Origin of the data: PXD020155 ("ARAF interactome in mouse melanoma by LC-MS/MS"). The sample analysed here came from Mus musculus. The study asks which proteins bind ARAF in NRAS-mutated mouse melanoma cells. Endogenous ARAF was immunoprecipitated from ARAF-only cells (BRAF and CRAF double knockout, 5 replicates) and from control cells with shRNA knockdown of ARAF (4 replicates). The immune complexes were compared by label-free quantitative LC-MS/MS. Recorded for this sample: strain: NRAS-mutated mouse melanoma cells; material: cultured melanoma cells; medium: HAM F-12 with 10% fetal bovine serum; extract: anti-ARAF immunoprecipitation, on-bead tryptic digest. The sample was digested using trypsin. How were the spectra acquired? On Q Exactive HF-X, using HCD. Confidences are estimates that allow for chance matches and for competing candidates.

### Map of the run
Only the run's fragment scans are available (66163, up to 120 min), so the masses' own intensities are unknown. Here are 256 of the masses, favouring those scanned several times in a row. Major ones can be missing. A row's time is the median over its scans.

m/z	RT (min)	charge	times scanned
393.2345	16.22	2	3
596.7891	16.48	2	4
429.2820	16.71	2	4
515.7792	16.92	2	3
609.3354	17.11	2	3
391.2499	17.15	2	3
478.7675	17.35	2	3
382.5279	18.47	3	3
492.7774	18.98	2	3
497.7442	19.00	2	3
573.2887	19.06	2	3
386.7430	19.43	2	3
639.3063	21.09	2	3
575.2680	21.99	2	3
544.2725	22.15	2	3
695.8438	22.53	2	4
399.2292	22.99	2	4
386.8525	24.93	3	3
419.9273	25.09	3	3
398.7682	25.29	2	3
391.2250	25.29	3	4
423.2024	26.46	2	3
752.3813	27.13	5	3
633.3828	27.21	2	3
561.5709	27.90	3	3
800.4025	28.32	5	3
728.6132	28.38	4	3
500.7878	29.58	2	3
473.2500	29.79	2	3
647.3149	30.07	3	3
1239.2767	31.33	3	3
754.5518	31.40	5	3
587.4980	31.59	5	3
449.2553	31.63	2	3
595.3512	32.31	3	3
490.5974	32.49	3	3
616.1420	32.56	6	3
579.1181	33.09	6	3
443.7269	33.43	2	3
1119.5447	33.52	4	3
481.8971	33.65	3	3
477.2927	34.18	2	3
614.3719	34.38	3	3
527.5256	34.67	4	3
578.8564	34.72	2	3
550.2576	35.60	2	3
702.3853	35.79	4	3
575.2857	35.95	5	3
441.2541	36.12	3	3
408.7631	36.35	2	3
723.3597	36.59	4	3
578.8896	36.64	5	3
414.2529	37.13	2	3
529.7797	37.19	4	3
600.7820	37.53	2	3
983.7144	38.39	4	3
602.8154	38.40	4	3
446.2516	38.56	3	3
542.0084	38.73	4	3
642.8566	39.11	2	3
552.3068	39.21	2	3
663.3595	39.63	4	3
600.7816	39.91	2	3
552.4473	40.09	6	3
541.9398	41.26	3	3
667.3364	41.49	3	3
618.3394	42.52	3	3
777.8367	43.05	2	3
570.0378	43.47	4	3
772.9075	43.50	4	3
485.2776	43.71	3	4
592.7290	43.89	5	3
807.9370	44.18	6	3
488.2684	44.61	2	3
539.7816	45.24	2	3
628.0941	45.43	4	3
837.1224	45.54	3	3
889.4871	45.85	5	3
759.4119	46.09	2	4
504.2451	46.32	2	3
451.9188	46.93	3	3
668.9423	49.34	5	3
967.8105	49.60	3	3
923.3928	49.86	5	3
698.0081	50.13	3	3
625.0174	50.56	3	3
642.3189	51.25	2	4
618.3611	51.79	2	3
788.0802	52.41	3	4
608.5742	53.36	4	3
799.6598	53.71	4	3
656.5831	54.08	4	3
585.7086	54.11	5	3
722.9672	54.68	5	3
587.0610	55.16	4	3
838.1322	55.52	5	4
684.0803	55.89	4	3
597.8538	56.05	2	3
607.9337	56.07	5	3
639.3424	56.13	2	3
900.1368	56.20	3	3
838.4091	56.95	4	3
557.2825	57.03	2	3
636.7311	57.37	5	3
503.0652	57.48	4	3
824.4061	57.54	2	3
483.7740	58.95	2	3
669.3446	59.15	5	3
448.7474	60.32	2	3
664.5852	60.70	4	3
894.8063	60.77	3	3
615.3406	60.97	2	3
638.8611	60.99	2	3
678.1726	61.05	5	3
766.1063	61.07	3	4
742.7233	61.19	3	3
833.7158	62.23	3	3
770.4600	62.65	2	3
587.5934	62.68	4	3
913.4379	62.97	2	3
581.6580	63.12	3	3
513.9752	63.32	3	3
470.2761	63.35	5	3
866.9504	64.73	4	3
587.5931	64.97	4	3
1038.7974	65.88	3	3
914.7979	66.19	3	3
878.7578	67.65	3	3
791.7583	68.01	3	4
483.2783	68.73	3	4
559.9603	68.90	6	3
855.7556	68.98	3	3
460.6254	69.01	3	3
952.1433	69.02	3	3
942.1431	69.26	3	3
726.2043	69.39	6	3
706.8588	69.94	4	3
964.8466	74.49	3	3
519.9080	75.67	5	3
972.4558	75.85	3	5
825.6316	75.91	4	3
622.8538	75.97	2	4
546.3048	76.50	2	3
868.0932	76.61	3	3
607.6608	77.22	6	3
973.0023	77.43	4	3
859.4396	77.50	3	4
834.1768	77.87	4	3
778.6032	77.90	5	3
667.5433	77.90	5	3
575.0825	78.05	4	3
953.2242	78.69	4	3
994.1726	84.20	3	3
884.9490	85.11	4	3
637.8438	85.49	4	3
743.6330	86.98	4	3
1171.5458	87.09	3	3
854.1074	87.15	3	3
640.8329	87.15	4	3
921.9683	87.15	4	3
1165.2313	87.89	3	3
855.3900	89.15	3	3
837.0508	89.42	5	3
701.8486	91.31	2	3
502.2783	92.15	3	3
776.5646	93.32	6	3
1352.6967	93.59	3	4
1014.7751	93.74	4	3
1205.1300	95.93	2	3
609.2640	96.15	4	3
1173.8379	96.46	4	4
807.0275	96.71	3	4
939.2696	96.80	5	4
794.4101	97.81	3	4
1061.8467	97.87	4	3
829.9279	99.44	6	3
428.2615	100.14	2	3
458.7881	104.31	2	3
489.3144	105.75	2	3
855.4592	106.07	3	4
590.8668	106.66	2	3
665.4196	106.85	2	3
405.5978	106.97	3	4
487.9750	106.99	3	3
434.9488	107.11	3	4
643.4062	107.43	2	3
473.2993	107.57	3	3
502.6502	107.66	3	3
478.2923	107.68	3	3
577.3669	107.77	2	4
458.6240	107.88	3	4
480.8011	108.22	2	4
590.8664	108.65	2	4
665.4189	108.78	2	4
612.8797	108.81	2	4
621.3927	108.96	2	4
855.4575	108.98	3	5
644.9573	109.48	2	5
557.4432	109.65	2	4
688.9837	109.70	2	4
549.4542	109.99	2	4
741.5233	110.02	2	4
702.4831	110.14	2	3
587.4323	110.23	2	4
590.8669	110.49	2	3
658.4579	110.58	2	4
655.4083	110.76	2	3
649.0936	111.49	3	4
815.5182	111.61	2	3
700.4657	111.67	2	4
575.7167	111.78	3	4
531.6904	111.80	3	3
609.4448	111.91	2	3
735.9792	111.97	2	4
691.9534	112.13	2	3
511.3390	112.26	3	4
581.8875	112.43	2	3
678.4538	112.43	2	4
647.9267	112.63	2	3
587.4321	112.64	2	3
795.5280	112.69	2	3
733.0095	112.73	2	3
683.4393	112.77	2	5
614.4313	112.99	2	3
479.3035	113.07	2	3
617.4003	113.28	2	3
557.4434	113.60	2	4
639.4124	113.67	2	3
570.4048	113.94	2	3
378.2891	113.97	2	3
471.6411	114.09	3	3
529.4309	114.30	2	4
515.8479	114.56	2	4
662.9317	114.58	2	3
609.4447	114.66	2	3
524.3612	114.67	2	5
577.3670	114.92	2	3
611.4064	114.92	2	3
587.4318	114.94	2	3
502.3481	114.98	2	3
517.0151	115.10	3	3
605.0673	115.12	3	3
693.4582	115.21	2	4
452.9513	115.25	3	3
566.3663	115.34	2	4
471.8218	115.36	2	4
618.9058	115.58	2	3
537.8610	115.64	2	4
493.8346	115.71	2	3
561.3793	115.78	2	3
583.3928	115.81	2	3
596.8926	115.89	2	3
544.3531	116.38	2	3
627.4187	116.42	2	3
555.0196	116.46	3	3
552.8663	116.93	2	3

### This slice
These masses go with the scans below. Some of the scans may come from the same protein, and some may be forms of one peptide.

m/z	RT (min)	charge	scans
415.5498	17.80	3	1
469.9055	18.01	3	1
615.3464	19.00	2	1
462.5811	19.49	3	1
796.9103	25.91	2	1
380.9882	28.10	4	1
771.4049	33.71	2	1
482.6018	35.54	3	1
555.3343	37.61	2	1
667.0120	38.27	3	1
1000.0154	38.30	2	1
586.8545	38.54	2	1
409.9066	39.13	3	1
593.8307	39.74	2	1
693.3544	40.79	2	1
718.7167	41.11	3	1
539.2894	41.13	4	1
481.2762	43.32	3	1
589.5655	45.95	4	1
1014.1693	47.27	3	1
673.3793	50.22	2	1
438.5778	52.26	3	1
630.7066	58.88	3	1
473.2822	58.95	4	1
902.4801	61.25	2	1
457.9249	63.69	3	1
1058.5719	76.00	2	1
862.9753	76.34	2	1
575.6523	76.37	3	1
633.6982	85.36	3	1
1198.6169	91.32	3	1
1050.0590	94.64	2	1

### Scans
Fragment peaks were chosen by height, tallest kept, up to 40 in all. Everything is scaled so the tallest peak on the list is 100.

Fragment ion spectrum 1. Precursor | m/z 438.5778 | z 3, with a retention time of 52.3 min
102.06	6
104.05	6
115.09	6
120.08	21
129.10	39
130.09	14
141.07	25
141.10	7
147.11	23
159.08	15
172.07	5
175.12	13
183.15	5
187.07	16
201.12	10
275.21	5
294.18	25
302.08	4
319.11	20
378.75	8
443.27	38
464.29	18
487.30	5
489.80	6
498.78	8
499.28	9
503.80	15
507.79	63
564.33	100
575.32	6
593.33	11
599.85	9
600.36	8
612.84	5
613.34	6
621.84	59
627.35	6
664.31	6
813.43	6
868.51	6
Peptide: ADIEERLAQLR (prob. 99%)
Peak assignments: {"y1": 175.12, "y4": 487.30, "y6++": 378.75, "y7++": 443.27, "y8++": 507.79, "y9++": 564.33, "y10++": 621.84, "b2": 187.07, "y8-H2O++": 498.78, "y8-NH3++": 499.28, "y10-H2O++": 612.84, "a2": 159.08, "E immonium": 102.06, "y10-H2O++ iso1": 613.34}

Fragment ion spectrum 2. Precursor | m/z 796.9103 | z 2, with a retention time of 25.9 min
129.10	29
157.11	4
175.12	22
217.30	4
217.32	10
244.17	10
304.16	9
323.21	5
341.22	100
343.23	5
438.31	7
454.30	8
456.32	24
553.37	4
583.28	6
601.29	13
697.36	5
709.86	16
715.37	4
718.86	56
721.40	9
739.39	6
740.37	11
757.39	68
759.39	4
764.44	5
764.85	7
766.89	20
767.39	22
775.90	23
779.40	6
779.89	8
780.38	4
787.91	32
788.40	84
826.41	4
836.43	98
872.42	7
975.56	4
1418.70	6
Peptide: RGPLPAEDPAREER (prob. 90%)
Peak assignments: {"y1": 175.12, "y2": 304.16, "y6": 757.39, "y7": 872.42, "y13++": 718.86, "b7": 721.40, "b8": 836.43, "b13": 1418.70, "b13++": 709.86, "y1-H2O": 157.11, "y6-H2O": 739.39, "y6-NH3": 740.37, "parent-H2O++": 787.91, "parent-NH3++": 788.40, "internal PAREE": 583.28}

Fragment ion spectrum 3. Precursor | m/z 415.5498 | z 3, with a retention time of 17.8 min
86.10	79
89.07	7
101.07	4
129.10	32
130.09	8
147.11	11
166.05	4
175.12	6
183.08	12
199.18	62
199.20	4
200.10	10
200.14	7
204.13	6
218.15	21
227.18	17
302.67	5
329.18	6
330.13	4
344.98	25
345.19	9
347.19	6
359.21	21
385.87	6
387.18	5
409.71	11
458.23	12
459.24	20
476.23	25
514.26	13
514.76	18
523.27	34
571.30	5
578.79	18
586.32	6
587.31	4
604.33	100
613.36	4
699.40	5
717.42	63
Peptide: AQQVEAAERSR (prob. 99%)
Peak assignments: {"y1": 175.12, "y6++": 345.19, "y7++": 409.71, "y8++": 459.24, "y9++": 523.27, "y10++": 587.31, "b2": 200.10, "y9-H2O++": 514.26, "y9-NH3++": 514.76, "y10-NH3++": 578.79, "b2-NH3": 183.08, "Q immonium": 101.07}

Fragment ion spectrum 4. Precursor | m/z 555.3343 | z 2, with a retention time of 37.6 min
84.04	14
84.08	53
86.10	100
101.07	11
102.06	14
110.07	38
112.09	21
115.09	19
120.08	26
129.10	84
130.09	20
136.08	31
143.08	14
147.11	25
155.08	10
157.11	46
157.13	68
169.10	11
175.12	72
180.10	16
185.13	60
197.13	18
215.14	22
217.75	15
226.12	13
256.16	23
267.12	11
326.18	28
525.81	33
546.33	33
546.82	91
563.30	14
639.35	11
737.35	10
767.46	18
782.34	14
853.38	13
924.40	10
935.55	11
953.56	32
Peptide: RPVAMVIPAR (prob. 90%)
Peak assignments: {"y1": 175.12, "y9": 953.56, "b7": 767.46, "b9": 935.55, "y1-H2O": 157.11, "y3-NH3": 326.18, "parent-H2O++": 546.33, "parent-NH3++": 546.82, "L/I immonium": 86.10, "R-NH3 immonium": 112.09}

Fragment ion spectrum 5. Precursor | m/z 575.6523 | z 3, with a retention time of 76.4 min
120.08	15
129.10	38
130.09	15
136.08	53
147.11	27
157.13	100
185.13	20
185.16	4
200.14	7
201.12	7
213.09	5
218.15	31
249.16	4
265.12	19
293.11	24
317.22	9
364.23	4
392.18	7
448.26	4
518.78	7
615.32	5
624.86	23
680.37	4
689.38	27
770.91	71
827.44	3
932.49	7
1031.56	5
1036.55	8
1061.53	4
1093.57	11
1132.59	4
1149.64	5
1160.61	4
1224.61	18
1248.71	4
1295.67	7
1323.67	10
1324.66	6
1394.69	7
Peptide: AIYEVLFREGVMVAK (prob. 99%)
Peak assignments: {"y1": 147.11, "y2": 218.15, "y3": 317.22, "y4": 448.26, "y9": 1036.55, "y9++": 518.78, "y10": 1149.64, "y11": 1248.71, "y11++": 624.86, "y13++": 770.91, "y14++": 827.44, "b2": 185.13, "b6": 689.38, "y1-H2O": 129.10, "y1-NH3": 130.09, "y2-H2O": 200.14, "y2-NH3": 201.12, "y12-H2O++": 680.37, "b10-H2O": 1160.61, "a2": 157.13, "internal YE-CO": 265.12, "internal YE": 293.11, "internal YEV": 392.18, "F immonium": 120.08, "Y immonium": 136.08}

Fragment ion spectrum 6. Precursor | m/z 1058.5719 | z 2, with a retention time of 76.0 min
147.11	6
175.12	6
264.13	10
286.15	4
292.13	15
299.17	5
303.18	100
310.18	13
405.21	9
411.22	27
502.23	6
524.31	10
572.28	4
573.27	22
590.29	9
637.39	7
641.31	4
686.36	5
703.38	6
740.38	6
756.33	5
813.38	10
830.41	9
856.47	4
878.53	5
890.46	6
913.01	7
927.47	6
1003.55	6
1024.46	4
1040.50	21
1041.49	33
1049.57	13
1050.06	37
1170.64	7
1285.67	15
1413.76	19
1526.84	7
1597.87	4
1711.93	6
Peptide: QYINAIKDYELQLITYK (prob. 99%)
Peak assignments: {"y1": 147.11, "y2": 310.18, "y3": 411.22, "y4": 524.31, "y5": 637.39, "y7": 878.53, "y9": 1170.64, "y10": 1285.67, "y11": 1413.76, "y12": 1526.84, "y13": 1597.87, "y14": 1711.93, "y14++": 856.47, "y15++": 913.01, "b2": 292.13, "b3": 405.21, "b5": 590.29, "b6": 703.38, "b12++": 740.38, "b4-NH3": 502.23, "b5-H2O": 572.28, "b5-NH3": 573.27, "b6-NH3": 686.36, "a2": 264.13, "parent-H2O++": 1049.57, "parent-NH3++": 1050.06, "internal INA": 299.17}

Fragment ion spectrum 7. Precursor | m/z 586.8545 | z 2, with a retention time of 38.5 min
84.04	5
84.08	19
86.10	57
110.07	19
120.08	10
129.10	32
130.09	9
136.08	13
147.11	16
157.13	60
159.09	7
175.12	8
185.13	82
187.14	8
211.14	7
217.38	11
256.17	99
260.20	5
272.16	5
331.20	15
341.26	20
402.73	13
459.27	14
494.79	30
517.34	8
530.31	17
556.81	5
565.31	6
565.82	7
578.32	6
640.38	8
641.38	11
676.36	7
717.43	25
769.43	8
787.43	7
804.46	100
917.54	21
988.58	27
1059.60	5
Peptide: LAAISEATRLK (prob. 99%)
Peak assignments: {"y1": 147.11, "y2": 260.20, "y4": 517.34, "y6": 717.43, "y7": 804.46, "y7++": 402.73, "y8": 917.54, "y8++": 459.27, "y9": 988.58, "y9++": 494.79, "y10++": 530.31, "b2": 185.13, "b3": 256.17, "y1-H2O": 129.10, "y1-NH3": 130.09, "y7-NH3": 787.43, "a2": 157.13, "internal AIS": 272.16, "E-H2O immonium": 84.04, "K-NH3 immonium": 84.08, "L/I immonium": 86.10}

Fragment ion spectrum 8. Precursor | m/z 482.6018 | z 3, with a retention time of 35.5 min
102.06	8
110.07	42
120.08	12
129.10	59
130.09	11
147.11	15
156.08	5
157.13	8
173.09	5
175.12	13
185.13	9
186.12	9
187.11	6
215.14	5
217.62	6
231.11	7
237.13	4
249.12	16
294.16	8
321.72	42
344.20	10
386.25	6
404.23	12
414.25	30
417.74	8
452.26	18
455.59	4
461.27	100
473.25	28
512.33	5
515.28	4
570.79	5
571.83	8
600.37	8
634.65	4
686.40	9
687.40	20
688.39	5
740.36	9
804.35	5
Peptide: M(ox)RIEEEIRVVR (prob. 90%)
Peak assignments: {"y1": 175.12, "y5++": 321.72, "y6++": 386.25, "y8++": 515.28, "y9++": 571.83, "b6": 804.35, "y4-NH3": 512.33, "b6-CH4SO": 740.36, "parent-CH4SO+++": 461.27, "E immonium": 102.06}

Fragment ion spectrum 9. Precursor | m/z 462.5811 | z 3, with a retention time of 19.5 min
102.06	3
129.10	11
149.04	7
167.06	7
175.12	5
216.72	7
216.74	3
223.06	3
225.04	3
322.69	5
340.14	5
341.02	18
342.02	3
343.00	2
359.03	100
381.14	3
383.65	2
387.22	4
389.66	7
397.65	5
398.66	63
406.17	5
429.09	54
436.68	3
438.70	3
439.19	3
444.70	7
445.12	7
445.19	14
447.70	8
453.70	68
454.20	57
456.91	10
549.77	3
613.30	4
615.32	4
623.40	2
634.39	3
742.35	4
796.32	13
Peptide: RQAQEEAERLR (prob. 90%)
Peak assignments: {"y1": 175.12, "y5++": 322.69, "y6++": 387.22, "y10++": 615.32, "b5": 613.30, "b6": 742.35, "b9++": 549.77, "parent-NH3+++": 456.91, "E immonium": 102.06}

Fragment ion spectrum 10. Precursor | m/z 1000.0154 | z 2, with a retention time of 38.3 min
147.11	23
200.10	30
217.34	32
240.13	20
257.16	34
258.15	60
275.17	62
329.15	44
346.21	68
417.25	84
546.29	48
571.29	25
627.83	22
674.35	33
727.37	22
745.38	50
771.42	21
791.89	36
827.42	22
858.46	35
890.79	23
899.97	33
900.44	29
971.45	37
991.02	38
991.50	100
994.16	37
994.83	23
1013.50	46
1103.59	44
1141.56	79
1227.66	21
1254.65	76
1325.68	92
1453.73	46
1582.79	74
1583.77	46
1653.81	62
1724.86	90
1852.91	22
Peptide: AEQESARQLQLAQEAAQK (prob. 99%)
Peak assignments: {"y1": 147.11, "y2": 275.17, "y3": 346.21, "y4": 417.25, "y5": 546.29, "y6": 674.35, "y7": 745.38, "y8": 858.46, "y11": 1227.66, "y14++": 771.42, "y16++": 899.97, "b3": 329.15, "b9": 1013.50, "b10": 1141.56, "b10++": 571.29, "b11": 1254.65, "b11++": 627.83, "b12": 1325.68, "b13": 1453.73, "b13++": 727.37, "b14": 1582.79, "b14++": 791.89, "b15": 1653.81, "b15++": 827.42, "b16": 1724.86, "b17": 1852.91, "y2-H2O": 257.16, "y2-NH3": 258.15, "parent-H2O++": 991.02, "parent-NH3++": 991.50, "internal AQ": 200.10}

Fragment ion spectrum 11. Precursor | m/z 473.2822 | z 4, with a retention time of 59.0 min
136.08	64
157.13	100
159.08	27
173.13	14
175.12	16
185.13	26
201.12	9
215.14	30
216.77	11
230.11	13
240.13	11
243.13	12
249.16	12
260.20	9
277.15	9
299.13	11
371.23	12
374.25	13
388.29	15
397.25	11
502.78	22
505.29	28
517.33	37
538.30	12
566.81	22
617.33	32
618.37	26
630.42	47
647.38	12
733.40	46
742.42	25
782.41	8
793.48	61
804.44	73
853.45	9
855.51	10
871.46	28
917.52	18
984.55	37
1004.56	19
Peptide: LEQVRSLSAIYLEKLK (prob. 90%)
Peak assignments: {"y2": 260.20, "y3": 388.29, "y4": 517.33, "y5": 630.42, "y6": 793.48, "y6++": 397.25, "b2": 243.13, "b9": 984.55, "a2": 215.14, "internal LEK": 371.23, "Y immonium": 136.08}
Likely interfering peptide: AITGASLADIMAKR, charge 3, m/z 473.27; its peaks: y1 175.12, b2 185.13, y3 374.25, y4 505.29, y5 618.37, y6 733.40, y7 804.44, y8 917.52, y9 1004.56

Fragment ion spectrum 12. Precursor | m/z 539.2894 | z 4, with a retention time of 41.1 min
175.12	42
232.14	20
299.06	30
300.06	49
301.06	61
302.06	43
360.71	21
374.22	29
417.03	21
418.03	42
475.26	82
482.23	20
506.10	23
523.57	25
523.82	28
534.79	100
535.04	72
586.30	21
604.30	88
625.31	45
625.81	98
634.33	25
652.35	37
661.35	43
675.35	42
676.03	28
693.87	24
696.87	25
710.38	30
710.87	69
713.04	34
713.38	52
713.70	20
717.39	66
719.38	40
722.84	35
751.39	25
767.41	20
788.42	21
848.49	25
Peptide: QAEAERARQVQVALETAQR (prob. 99%)
Peak assignments: {"y1": 175.12, "y3": 374.22, "y4": 475.26, "y5": 604.30, "y6": 717.39, "y7": 788.42, "y17+++": 652.35, "y18+++": 676.03, "b11++": 634.33, "b13++": 719.38, "y5-H2O": 586.30, "b11-NH3++": 625.81, "b12-NH3++": 675.35, "b13-H2O++": 710.38, "b13-NH3++": 710.87, "b14-NH3++": 767.41, "parent-H2O++++": 534.79, "parent-NH3++++": 535.04}

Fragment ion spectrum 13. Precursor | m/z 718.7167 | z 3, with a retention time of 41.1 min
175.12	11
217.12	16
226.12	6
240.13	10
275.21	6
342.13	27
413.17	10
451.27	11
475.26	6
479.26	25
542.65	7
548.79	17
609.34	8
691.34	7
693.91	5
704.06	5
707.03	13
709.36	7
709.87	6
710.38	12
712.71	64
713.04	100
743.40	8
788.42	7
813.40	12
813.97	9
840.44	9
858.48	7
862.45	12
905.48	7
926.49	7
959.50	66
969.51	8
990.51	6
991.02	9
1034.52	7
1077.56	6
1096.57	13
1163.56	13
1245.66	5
Same neutral mass as scan 12, in a different charge state and at about the same time. The peaks in common include scan 12's y1, y4 and y7.
Peptide: QAEAERARQVQVALETAQR (prob. 60%)
Peak assignments: {"y1": 175.12, "y4": 475.26, "y7": 788.42, "y16+++": 609.34, "b15++": 840.44, "b17++": 926.49, "b18++": 990.51, "y17-NH3++": 969.51, "b13-H2O++": 710.38, "parent-H2O+++": 712.71, "parent-NH3+++": 713.04}
Likely interfering peptide: DLLHPSLEEEKK, charge 2, m/z 719.38; its peaks: y2 275.21, b4 479.26, y7 862.45, y8 959.50, b9 1034.52, b10 1163.56

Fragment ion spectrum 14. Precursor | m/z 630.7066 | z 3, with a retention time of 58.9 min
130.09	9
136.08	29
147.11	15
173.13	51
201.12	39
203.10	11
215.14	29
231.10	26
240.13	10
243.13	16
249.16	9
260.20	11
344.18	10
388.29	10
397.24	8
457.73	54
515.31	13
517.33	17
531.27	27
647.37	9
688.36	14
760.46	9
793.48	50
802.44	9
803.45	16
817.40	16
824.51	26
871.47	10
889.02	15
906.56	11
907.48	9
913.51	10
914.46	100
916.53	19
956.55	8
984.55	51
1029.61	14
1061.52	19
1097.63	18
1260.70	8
Same neutral mass as scan 11, at another charge and at about the same time. The peaks in common include scan 11's b2, b9, y2, y3, y4, y6 and y6++.
Peptide: LEQVRSLSAIYLEKLK (prob. 99%)
Peak assignments: {"y1": 147.11, "y2": 260.20, "y3": 388.29, "y4": 517.33, "y6": 793.48, "y6++": 397.24, "y7": 906.56, "y13++": 760.46, "y15++": 889.02, "b2": 243.13, "b8": 913.51, "b9": 984.55, "b10": 1097.63, "b11": 1260.70, "y1-NH3": 130.09, "a2": 215.14, "a9": 956.55, "internal SL-CO": 173.13, "internal SL": 201.12, "Y immonium": 136.08}

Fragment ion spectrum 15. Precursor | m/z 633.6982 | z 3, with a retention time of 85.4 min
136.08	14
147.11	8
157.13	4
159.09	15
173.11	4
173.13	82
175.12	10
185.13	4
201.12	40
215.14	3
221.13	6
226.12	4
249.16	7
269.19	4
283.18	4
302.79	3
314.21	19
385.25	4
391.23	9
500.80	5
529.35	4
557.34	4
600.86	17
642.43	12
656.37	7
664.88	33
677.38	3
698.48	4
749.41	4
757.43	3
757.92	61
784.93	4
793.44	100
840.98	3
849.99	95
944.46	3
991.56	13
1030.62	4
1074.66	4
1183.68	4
Peptide: SLLAWQSLSRDIQLIR (prob. 99%)
Peak assignments: {"y1": 175.12, "y4": 529.35, "y5": 642.43, "y8++": 500.80, "y9++": 557.34, "y10++": 600.86, "y11++": 664.88, "y12++": 757.92, "y13++": 793.44, "y14++": 849.99, "b2": 201.12, "b3": 314.21, "b4": 385.25, "y10-NH3": 1183.68, "y11-NH3++": 656.37, "y12-NH3++": 749.41, "y13-NH3++": 784.93, "y14-H2O++": 840.98, "a2": 173.13, "internal LA-CO": 157.13, "internal LA": 185.13, "W immonium": 159.09}

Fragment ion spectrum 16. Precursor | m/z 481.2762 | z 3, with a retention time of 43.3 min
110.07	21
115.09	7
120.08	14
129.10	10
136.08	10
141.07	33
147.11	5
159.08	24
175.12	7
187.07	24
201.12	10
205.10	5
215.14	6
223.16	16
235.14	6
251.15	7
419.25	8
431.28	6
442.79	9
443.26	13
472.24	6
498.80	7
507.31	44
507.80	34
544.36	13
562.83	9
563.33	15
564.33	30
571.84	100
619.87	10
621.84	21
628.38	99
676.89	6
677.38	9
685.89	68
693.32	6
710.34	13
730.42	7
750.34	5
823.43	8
Compared with scan 1, the neutral mass is about 128.10 Da heavier. The peaks in common include that scan's b2. Moved by the same mass, divided by the ion's charge: that scan's y6++ to 442.79 (y7++ here), y7++ to 507.31 (y8++ here), y8++ to 571.84 (y9++ here), y9++ to 628.38 (y10++ here), y10++ to 685.89 (y11++ here).
Peptide: ADIEERLAQLRK (prob. 99%)
Peak assignments: {"y1": 147.11, "y4": 544.36, "y7++": 442.79, "y8++": 507.31, "y9++": 571.84, "y10++": 628.38, "y10+++": 419.25, "y11++": 685.89, "b2": 187.07, "y1-H2O": 129.10, "y9-H2O++": 562.83, "y9-NH3++": 563.33, "y10-NH3++": 619.87, "y11-H2O++": 676.89, "y11-NH3++": 677.38, "a2": 159.08}

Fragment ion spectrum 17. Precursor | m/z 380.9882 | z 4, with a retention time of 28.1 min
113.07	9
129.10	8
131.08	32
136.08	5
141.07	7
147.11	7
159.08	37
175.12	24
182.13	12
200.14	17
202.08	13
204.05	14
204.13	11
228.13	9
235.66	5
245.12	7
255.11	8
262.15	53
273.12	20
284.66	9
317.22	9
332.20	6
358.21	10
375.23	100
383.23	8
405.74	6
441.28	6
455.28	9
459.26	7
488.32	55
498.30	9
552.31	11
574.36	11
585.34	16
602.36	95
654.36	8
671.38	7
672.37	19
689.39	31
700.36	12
Peptide: VRRPVAMVIPARR (prob. 90%)
Peak assignments: {"y1": 175.12, "b7++": 405.74, "b8++": 455.28, "y9-NH3++": 498.30}
Likely interfering peptide: ASNLLSR, charge 2, m/z 380.72; its peaks: b2 159.08, y2 262.15, b3 273.12, y3 375.23, y4 488.32, y5 602.36, y6 689.39

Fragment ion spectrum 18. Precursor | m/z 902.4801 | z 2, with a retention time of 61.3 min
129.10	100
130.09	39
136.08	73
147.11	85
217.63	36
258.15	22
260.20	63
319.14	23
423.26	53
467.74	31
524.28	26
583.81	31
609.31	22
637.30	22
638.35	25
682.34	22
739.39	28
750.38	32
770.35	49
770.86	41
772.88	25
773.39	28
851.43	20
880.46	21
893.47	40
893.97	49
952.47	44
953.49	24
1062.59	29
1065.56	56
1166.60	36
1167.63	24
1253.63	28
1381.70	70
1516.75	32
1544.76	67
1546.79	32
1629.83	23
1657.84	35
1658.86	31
Peptide: TRYSELTTLTSQYIK (prob. 99%)
Peak assignments: {"y1": 147.11, "y2": 260.20, "y3": 423.26, "y5": 638.35, "y6": 739.39, "y13": 1546.79, "b2": 258.15, "b5": 637.30, "b6": 750.38, "b7": 851.43, "b8": 952.47, "b9": 1065.56, "b10": 1166.60, "b10++": 583.81, "b11": 1253.63, "b12": 1381.70, "b13": 1544.76, "b13++": 772.88, "b14": 1657.84, "y1-H2O": 129.10, "y1-NH3": 130.09, "b8-H2O++": 467.74, "b9-H2O++": 524.28, "b12-H2O++": 682.34, "a13": 1516.75, "parent-H2O++": 893.47, "parent-NH3++": 893.97, "Y immonium": 136.08, "b13++ iso1": 773.39}

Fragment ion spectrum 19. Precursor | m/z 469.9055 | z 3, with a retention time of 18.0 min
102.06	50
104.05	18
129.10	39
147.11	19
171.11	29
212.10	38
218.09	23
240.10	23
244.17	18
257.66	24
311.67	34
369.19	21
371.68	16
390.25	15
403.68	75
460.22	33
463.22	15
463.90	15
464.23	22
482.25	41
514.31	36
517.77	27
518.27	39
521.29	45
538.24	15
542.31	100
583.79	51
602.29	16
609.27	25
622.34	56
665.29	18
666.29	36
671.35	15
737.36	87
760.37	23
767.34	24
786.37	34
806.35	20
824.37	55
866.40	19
Peptide: IRSNAEDTMRSK (prob. 99%)
Peak assignments: {"y1": 147.11, "y3": 390.25, "y4": 521.29, "y5": 622.34, "y5++": 311.67, "y6": 737.36, "y6++": 369.19, "y7": 866.40, "b5": 542.31, "b6": 671.35, "b7": 786.37, "y1-H2O": 129.10, "y8-H2O++": 460.22, "a5": 514.31, "parent-H2O+++": 463.90, "parent-NH3+++": 464.23, "E immonium": 102.06, "M immonium": 104.05}

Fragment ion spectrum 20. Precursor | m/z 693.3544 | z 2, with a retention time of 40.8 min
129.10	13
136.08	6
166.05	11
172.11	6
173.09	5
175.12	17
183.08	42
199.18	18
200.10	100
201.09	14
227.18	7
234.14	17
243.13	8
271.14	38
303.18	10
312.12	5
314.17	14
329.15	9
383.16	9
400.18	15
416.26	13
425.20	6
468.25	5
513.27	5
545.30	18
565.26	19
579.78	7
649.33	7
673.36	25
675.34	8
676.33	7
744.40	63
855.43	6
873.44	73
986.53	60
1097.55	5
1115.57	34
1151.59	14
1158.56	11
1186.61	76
Peptide: AQAELEAQELQR (prob. 99%)
Peak assignments: {"y1": 175.12, "y2": 303.18, "y3": 416.26, "y4": 545.30, "y5": 673.36, "y6": 744.40, "y7": 873.44, "y8": 986.53, "y9": 1115.57, "y10": 1186.61, "b2": 200.10, "b3": 271.14, "b4": 400.18, "b5": 513.27, "y7-H2O": 855.43, "y9-H2O": 1097.55, "b2-NH3": 183.08, "b4-NH3": 383.16, "a2": 172.11, "internal AE-CO": 173.09, "internal AE": 201.09, "internal EL": 243.13, "internal AEL": 314.17, "internal QAE": 329.15}

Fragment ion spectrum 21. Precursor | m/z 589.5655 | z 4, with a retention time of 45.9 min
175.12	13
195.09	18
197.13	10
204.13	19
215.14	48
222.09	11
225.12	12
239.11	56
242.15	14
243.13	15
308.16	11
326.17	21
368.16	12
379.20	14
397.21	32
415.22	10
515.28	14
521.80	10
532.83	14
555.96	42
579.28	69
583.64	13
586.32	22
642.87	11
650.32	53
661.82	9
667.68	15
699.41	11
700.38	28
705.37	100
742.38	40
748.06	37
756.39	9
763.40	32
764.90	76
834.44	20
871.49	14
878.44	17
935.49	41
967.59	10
Peptide: LQLETTERQRGGAEGELQALR (prob. 90%)
Peak assignments: {"y1": 175.12, "y18+++": 667.68, "y19+++": 705.37, "y20+++": 748.06, "b2": 242.15, "b16++": 878.44, "b2-NH3": 225.12}
Likely interfering peptide: EITALAPSTM(ox)K, charge 2, m/z 589.31; its peaks: b2 243.13, b4 415.22, y5 579.28, y6 650.32, y7 763.40, y8 834.44, y9 935.49

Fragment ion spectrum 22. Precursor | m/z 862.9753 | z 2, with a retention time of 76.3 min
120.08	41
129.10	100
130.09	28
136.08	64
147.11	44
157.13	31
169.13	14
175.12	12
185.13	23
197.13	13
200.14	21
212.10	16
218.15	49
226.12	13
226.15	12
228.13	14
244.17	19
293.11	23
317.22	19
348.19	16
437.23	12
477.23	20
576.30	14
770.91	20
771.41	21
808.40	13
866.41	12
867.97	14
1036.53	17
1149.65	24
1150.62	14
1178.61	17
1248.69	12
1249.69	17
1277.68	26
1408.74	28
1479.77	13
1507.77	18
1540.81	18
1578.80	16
The same neutral mass as scan 5, in a different charge state and at about the same time. Shared peaks include scan 5's b2, y1, y2, y3, y10, y11 and y13++.
Peptide: AIYEVLFREGVMVAK (prob. 99%)
Peak assignments: {"y1": 147.11, "y2": 218.15, "y3": 317.22, "y10": 1149.65, "y11": 1248.69, "y13": 1540.81, "y13++": 770.91, "b2": 185.13, "b3": 348.19, "b4": 477.23, "b5": 576.30, "b10": 1178.61, "b11": 1277.68, "b12": 1408.74, "b13": 1507.77, "y1-H2O": 129.10, "y1-NH3": 130.09, "y2-H2O": 200.14, "a2": 157.13, "a10": 1150.62, "a11": 1249.69, "internal YE": 293.11, "F immonium": 120.08, "Y immonium": 136.08, "y13++ iso1": 771.41}

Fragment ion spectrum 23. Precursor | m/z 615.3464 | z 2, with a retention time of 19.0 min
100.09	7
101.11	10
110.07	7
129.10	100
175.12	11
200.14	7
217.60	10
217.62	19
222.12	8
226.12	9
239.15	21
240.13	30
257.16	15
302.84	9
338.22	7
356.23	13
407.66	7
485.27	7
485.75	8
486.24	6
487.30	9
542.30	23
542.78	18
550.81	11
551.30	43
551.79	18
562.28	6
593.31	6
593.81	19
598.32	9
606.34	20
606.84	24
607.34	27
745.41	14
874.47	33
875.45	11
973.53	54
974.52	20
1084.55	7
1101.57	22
Peptide: KQVEEAERLK (prob. 99%)
Peak assignments: {"y6": 745.41, "y7": 874.47, "y8": 973.53, "y9": 1101.57, "y9++": 551.30, "b2": 257.16, "b3": 356.23, "b4": 485.27, "b8++": 485.75, "b9++": 542.30, "y1-H2O": 129.10, "y9-NH3": 1084.55, "y9-NH3++": 542.78, "b2-H2O": 239.15, "b2-NH3": 240.13, "b3-H2O": 338.22, "a1": 101.11, "parent-H2O++": 606.34, "parent-NH3++": 606.84, "parent-NH3++ iso1": 607.34}

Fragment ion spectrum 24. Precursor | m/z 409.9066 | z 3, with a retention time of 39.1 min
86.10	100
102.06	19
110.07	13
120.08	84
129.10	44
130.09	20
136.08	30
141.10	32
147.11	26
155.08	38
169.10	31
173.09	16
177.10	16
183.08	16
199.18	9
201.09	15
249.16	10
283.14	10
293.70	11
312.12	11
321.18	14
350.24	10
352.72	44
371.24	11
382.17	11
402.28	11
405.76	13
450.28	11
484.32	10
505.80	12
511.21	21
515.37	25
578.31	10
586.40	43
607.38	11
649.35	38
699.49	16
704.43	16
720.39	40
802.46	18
Peptide: QAEAELALRVK (prob. 99%)
Peak assignments: {"y1": 147.11, "y3": 402.28, "y4": 515.37, "y5": 586.40, "y5++": 293.70, "y6": 699.49, "y6++": 350.24, "y8++": 450.28, "y1-H2O": 129.10, "y1-NH3": 130.09, "y7-H2O++": 405.76, "y9-H2O++": 505.80, "b2-NH3": 183.08, "b3-NH3": 312.12, "b4-H2O": 382.17, "b5-H2O": 511.21, "L/I immonium": 86.10, "E immonium": 102.06}

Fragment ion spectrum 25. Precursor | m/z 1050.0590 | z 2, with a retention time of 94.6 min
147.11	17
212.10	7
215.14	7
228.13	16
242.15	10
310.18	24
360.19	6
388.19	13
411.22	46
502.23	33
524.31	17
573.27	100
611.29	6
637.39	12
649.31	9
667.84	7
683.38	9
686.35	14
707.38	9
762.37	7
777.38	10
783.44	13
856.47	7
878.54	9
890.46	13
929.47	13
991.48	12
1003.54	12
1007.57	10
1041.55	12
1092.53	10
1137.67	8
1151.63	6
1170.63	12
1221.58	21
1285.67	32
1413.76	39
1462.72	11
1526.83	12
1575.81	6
Relative to scan 6, the neutral mass is about 17.03 Da lighter. Shared peaks include scan 6's y4, y5, y7, y9, y10, y11, y12 and y14++. Moved by the same mass: scan 6's b3 to 388.19, b5 to 573.27, b6 to 686.35.
Peptide: (pyro)-QYINAIKDYELQLITYK (prob. 99%)
Peak assignments: {"y1": 147.11, "y2": 310.18, "y3": 411.22, "y4": 524.31, "y5": 637.39, "y7": 878.54, "y8": 1007.57, "y9": 1170.63, "y10": 1285.67, "y11": 1413.76, "y11++": 707.38, "y12": 1526.83, "y14++": 856.47, "b3": 388.19, "b4": 502.23, "b5": 573.27, "b6": 686.35, "b8": 929.47, "b9": 1092.53, "b10": 1221.58, "b10++": 611.29, "b11++": 667.84, "b12": 1462.72, "b13": 1575.81, "a3": 360.19, "parent-NH3++": 1041.55, "internal IT": 215.14, "internal IN": 228.13, "internal LQ": 242.15}

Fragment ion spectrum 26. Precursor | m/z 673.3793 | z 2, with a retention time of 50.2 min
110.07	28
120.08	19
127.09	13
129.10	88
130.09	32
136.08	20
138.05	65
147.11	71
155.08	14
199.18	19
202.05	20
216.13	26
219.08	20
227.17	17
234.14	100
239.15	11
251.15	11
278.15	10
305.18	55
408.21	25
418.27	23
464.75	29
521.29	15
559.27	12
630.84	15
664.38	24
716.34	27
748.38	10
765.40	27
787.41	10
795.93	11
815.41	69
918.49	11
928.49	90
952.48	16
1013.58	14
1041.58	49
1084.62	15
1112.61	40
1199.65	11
Peptide: VRAEMEVLLASK (prob. 99%)
Peak assignments: {"y1": 147.11, "y2": 234.14, "y3": 305.18, "y4": 418.27, "b6": 716.34, "b7": 815.41, "b7++": 408.21, "b8": 928.49, "b8++": 464.75, "b9": 1041.58, "b9++": 521.29, "b10": 1112.61, "b11": 1199.65, "y1-H2O": 129.10, "y1-NH3": 130.09, "y2-H2O": 216.13, "b2-NH3": 239.15, "a7": 787.41, "a9": 1013.58, "a10": 1084.62, "parent-H2O++": 664.38, "internal LL-CO": 199.18, "internal LL": 227.17}

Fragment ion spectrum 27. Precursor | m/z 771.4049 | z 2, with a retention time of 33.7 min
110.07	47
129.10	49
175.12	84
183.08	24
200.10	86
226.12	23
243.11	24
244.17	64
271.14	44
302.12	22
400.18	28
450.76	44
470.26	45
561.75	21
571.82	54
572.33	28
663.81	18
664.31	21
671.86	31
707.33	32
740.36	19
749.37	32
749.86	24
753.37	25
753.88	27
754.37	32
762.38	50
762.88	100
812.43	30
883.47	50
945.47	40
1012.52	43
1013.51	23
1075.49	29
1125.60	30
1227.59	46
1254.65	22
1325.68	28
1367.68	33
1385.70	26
Relative to scan 20, the neutral mass is about 156.10 Da heavier. Recurring here: that scan's b2, b3, b4 and y1.
Peptide: AQAELEAQELQRR (prob. 90%)
Peak assignments: {"y1": 175.12, "y7++": 450.76, "y9++": 571.82, "y11++": 671.86, "b2": 200.10, "b3": 271.14, "b4": 400.18, "b12": 1367.68, "y7-NH3": 883.47, "y8-NH3": 1012.52, "y9-NH3": 1125.60, "y10-NH3": 1254.65, "y11-NH3": 1325.68, "b2-NH3": 183.08, "parent-NH3++": 762.88}

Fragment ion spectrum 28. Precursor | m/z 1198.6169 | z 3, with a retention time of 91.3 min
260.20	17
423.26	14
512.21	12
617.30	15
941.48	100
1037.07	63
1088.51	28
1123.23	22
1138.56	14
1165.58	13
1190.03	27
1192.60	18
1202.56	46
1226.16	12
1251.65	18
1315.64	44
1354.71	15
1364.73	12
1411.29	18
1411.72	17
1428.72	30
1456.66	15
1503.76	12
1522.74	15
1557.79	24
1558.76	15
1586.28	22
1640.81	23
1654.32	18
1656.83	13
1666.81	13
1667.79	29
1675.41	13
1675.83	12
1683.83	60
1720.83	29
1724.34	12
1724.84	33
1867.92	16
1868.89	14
Peptide: VQSGSESVIQEYVDLRTRYSELTTLTSQYIK (prob. 60%)
Peak assignments: {"y2": 260.20, "y3": 423.26, "y17++": 1037.07, "y29++": 1683.83, "y30+++": 1165.58, "b28++": 1586.28, "b30++": 1724.34, "parent-H2O+++": 1192.60, "b30++ iso1": 1724.84}

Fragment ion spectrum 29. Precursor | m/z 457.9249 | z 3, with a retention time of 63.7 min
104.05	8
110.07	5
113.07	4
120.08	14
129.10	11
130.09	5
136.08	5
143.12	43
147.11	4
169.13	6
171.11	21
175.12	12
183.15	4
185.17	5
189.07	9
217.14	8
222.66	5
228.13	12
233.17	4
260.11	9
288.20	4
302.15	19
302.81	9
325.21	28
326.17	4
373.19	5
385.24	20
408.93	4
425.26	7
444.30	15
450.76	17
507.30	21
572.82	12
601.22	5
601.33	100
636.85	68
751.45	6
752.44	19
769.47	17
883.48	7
Peptide: VAGMLMPLDRLR (prob. 99%)
Peak assignments: {"y1": 175.12, "y2": 288.20, "y3": 444.30, "y3++": 222.66, "y6": 769.47, "y6++": 385.24, "y7++": 450.76, "y8++": 507.30, "y9++": 572.82, "y10++": 601.33, "y11++": 636.85, "b2": 171.11, "b3": 228.13, "y6-H2O": 751.45, "y6-NH3": 752.44, "y7-NH3": 883.48, "a2": 143.12, "internal GM": 189.07, "internal AGM": 260.11, "internal GML": 302.15, "internal PLD": 326.17, "internal AGML": 373.19, "M immonium": 104.05}

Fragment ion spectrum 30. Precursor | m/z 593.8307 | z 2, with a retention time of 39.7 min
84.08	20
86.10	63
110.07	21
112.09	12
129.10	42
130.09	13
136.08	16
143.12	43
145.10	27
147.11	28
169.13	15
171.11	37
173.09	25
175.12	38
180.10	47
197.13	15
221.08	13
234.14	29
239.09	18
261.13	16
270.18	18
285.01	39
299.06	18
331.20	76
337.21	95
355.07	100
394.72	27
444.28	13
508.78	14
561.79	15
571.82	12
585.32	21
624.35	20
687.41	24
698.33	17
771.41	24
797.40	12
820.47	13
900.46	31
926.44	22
Peptide: GLVEDTLRQR (prob. 99%)
Peak assignments: {"y1": 175.12, "y5++": 337.21, "y6++": 394.72, "y8++": 508.78, "b2": 171.11, "b3": 270.18, "y6-NH3": 771.41, "y7-NH3": 900.46, "a2": 143.12, "parent-NH3++": 585.32, "L/I immonium": 86.10, "R-NH3 immonium": 112.09}
Likely interfering peptide: ATPRPTPVNSATAALPSK, charge 3, m/z 593.66; its peaks: y1 147.11, b2 173.09, y2 234.14, y3 331.20, y4 444.28, b6 624.35, y7 687.41, b8 820.47

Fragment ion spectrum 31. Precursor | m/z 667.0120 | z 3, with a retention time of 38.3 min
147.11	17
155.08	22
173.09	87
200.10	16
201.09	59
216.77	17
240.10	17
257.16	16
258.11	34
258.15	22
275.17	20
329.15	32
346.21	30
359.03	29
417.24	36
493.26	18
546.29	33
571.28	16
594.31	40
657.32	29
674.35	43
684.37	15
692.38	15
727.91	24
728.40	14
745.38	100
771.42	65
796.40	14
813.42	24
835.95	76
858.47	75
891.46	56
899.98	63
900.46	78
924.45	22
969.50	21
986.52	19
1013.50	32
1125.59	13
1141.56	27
Same neutral mass as scan 10, in a different charge state and at about the same time. The peaks in common include that scan's y3, y4, y5, y6, y7, y8, y14++ and y16++.
Peptide: AEQESARQLQLAQEAAQK (prob. 99%)
Peak assignments: {"y1": 147.11, "y2": 275.17, "y3": 346.21, "y4": 417.24, "y5": 546.29, "y6": 674.35, "y7": 745.38, "y8": 858.47, "y9": 986.52, "y12++": 692.38, "y13++": 727.91, "y14++": 771.42, "y15++": 835.95, "y16++": 899.98, "b2": 201.09, "b3": 329.15, "b9": 1013.50, "b10": 1141.56, "b10++": 571.28, "y2-H2O": 257.16, "y2-NH3": 258.15, "y6-NH3": 657.32, "y9-NH3": 969.50, "y16-NH3++": 891.46, "a2": 173.09, "internal AQ": 200.10, "internal EQ-H2O": 240.10, "internal EQ": 258.11}

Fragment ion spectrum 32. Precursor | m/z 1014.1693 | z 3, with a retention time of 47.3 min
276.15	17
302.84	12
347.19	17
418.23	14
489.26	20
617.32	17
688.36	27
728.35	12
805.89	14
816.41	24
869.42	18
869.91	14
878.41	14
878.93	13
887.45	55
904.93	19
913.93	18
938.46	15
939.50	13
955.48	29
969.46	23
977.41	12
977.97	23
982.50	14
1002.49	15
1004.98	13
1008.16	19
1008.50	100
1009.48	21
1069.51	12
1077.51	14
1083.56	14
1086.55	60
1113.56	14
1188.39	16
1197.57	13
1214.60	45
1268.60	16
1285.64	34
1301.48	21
Peptide: QVEEAERLKQSAEEQAQAQAQAQAAAEK (prob. 90%)
Peak assignments: {"y2": 276.15, "y3": 347.19, "y4": 418.23, "y5": 489.26, "y6": 617.32, "y7": 688.36, "y8": 816.41, "y9": 887.45, "y11": 1086.55, "y12": 1214.60, "y13": 1285.64, "b8": 955.48, "b9": 1083.56, "b15++": 878.41, "b16++": 913.93, "b17++": 977.97, "b19++": 1077.51, "y11-NH3": 1069.51, "y12-NH3": 1197.57, "y13-NH3": 1268.60, "b8-NH3": 938.46, "b14-NH3++": 805.89, "b15-H2O++": 869.42, "b15-NH3++": 869.91, "b16-H2O++": 904.93, "b17-NH3++": 969.46, "b18-NH3++": 1004.98, "parent-H2O+++": 1008.16, "parent-NH3+++": 1008.50}

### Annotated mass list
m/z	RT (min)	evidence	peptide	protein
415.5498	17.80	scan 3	AQQVEAAERSR	Plec
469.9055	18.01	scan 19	IRSNAEDTMRSK	Plec
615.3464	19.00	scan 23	KQVEEAERLK	Plec
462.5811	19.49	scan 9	RQAQEEAERLR	Plec
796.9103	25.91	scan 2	RGPLPAEDPAREER	Plec
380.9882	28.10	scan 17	VRRPVAMVIPARR	Plec
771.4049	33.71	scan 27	AQAELEAQELQRR	Plec
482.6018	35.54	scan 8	M(ox)RIEEEIRVVR	Plec
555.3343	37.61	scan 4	RPVAMVIPAR	Plec
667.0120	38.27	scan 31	AEQESARQLQLAQEAAQK	Plec
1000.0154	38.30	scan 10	AEQESARQLQLAQEAAQK	Plec
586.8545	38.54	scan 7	LAAISEATRLK	Plec
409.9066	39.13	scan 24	QAEAELALRVK	Plec
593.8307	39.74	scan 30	GLVEDTLRQR	Plec
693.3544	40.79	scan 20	AQAELEAQELQR	Plec
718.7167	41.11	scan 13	QAEAERARQVQVALETAQR (uncertain)	Plec, if the peptide is right
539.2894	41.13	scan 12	QAEAERARQVQVALETAQR	Plec
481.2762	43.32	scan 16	ADIEERLAQLRK	Plec
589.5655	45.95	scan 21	LQLETTERQRGGAEGELQALR	Plec
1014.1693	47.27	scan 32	QVEEAERLKQSAEEQAQAQAQAQAAAEK	Plec
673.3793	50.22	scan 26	VRAEMEVLLASK	Plec
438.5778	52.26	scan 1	ADIEERLAQLR	Plec
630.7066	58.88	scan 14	LEQVRSLSAIYLEKLK	Plec
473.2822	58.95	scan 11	LEQVRSLSAIYLEKLK	Plec
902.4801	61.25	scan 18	TRYSELTTLTSQYIK	Plec
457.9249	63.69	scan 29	VAGMLMPLDRLR	Plec
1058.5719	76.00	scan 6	QYINAIKDYELQLITYK	Plec
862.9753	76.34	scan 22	AIYEVLFREGVMVAK	Plec
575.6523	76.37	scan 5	AIYEVLFREGVMVAK	Plec
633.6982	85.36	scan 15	SLLAWQSLSRDIQLIR	Plec
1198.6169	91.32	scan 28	VQSGSESVIQEYVDLRTRYSELTTLTSQYIK (uncertain)	Plec, if the peptide is right
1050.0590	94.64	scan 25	(pyro)-QYINAIKDYELQLITYK	Plec

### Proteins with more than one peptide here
- Scans 1, 2, 3, 4, 5, 6, 7, 8, 9, 10, 11, 12, 14, 15, 16, 17, 18, 19, 20, 21, 22, 23, 24, 25, 26, 27, 29, 30, 31 and 32: 26 peptides of Plectin (Plec, Q9QXS1). These scans cover residues 2-28, 100-112, 130-143, 1037-1052, 1219-1234, 1419-1435, 1466-1480, 1529-1541, 1582-1624, 1635-1645, 1657-1667, 1699-1717, 1905-1916, 1984-1994, 2034-2045, 2056-2065, 2096-2107, 2173-2190 and 2254-2282 of its 4691 residues. Scans 13 and 28 may belong here too.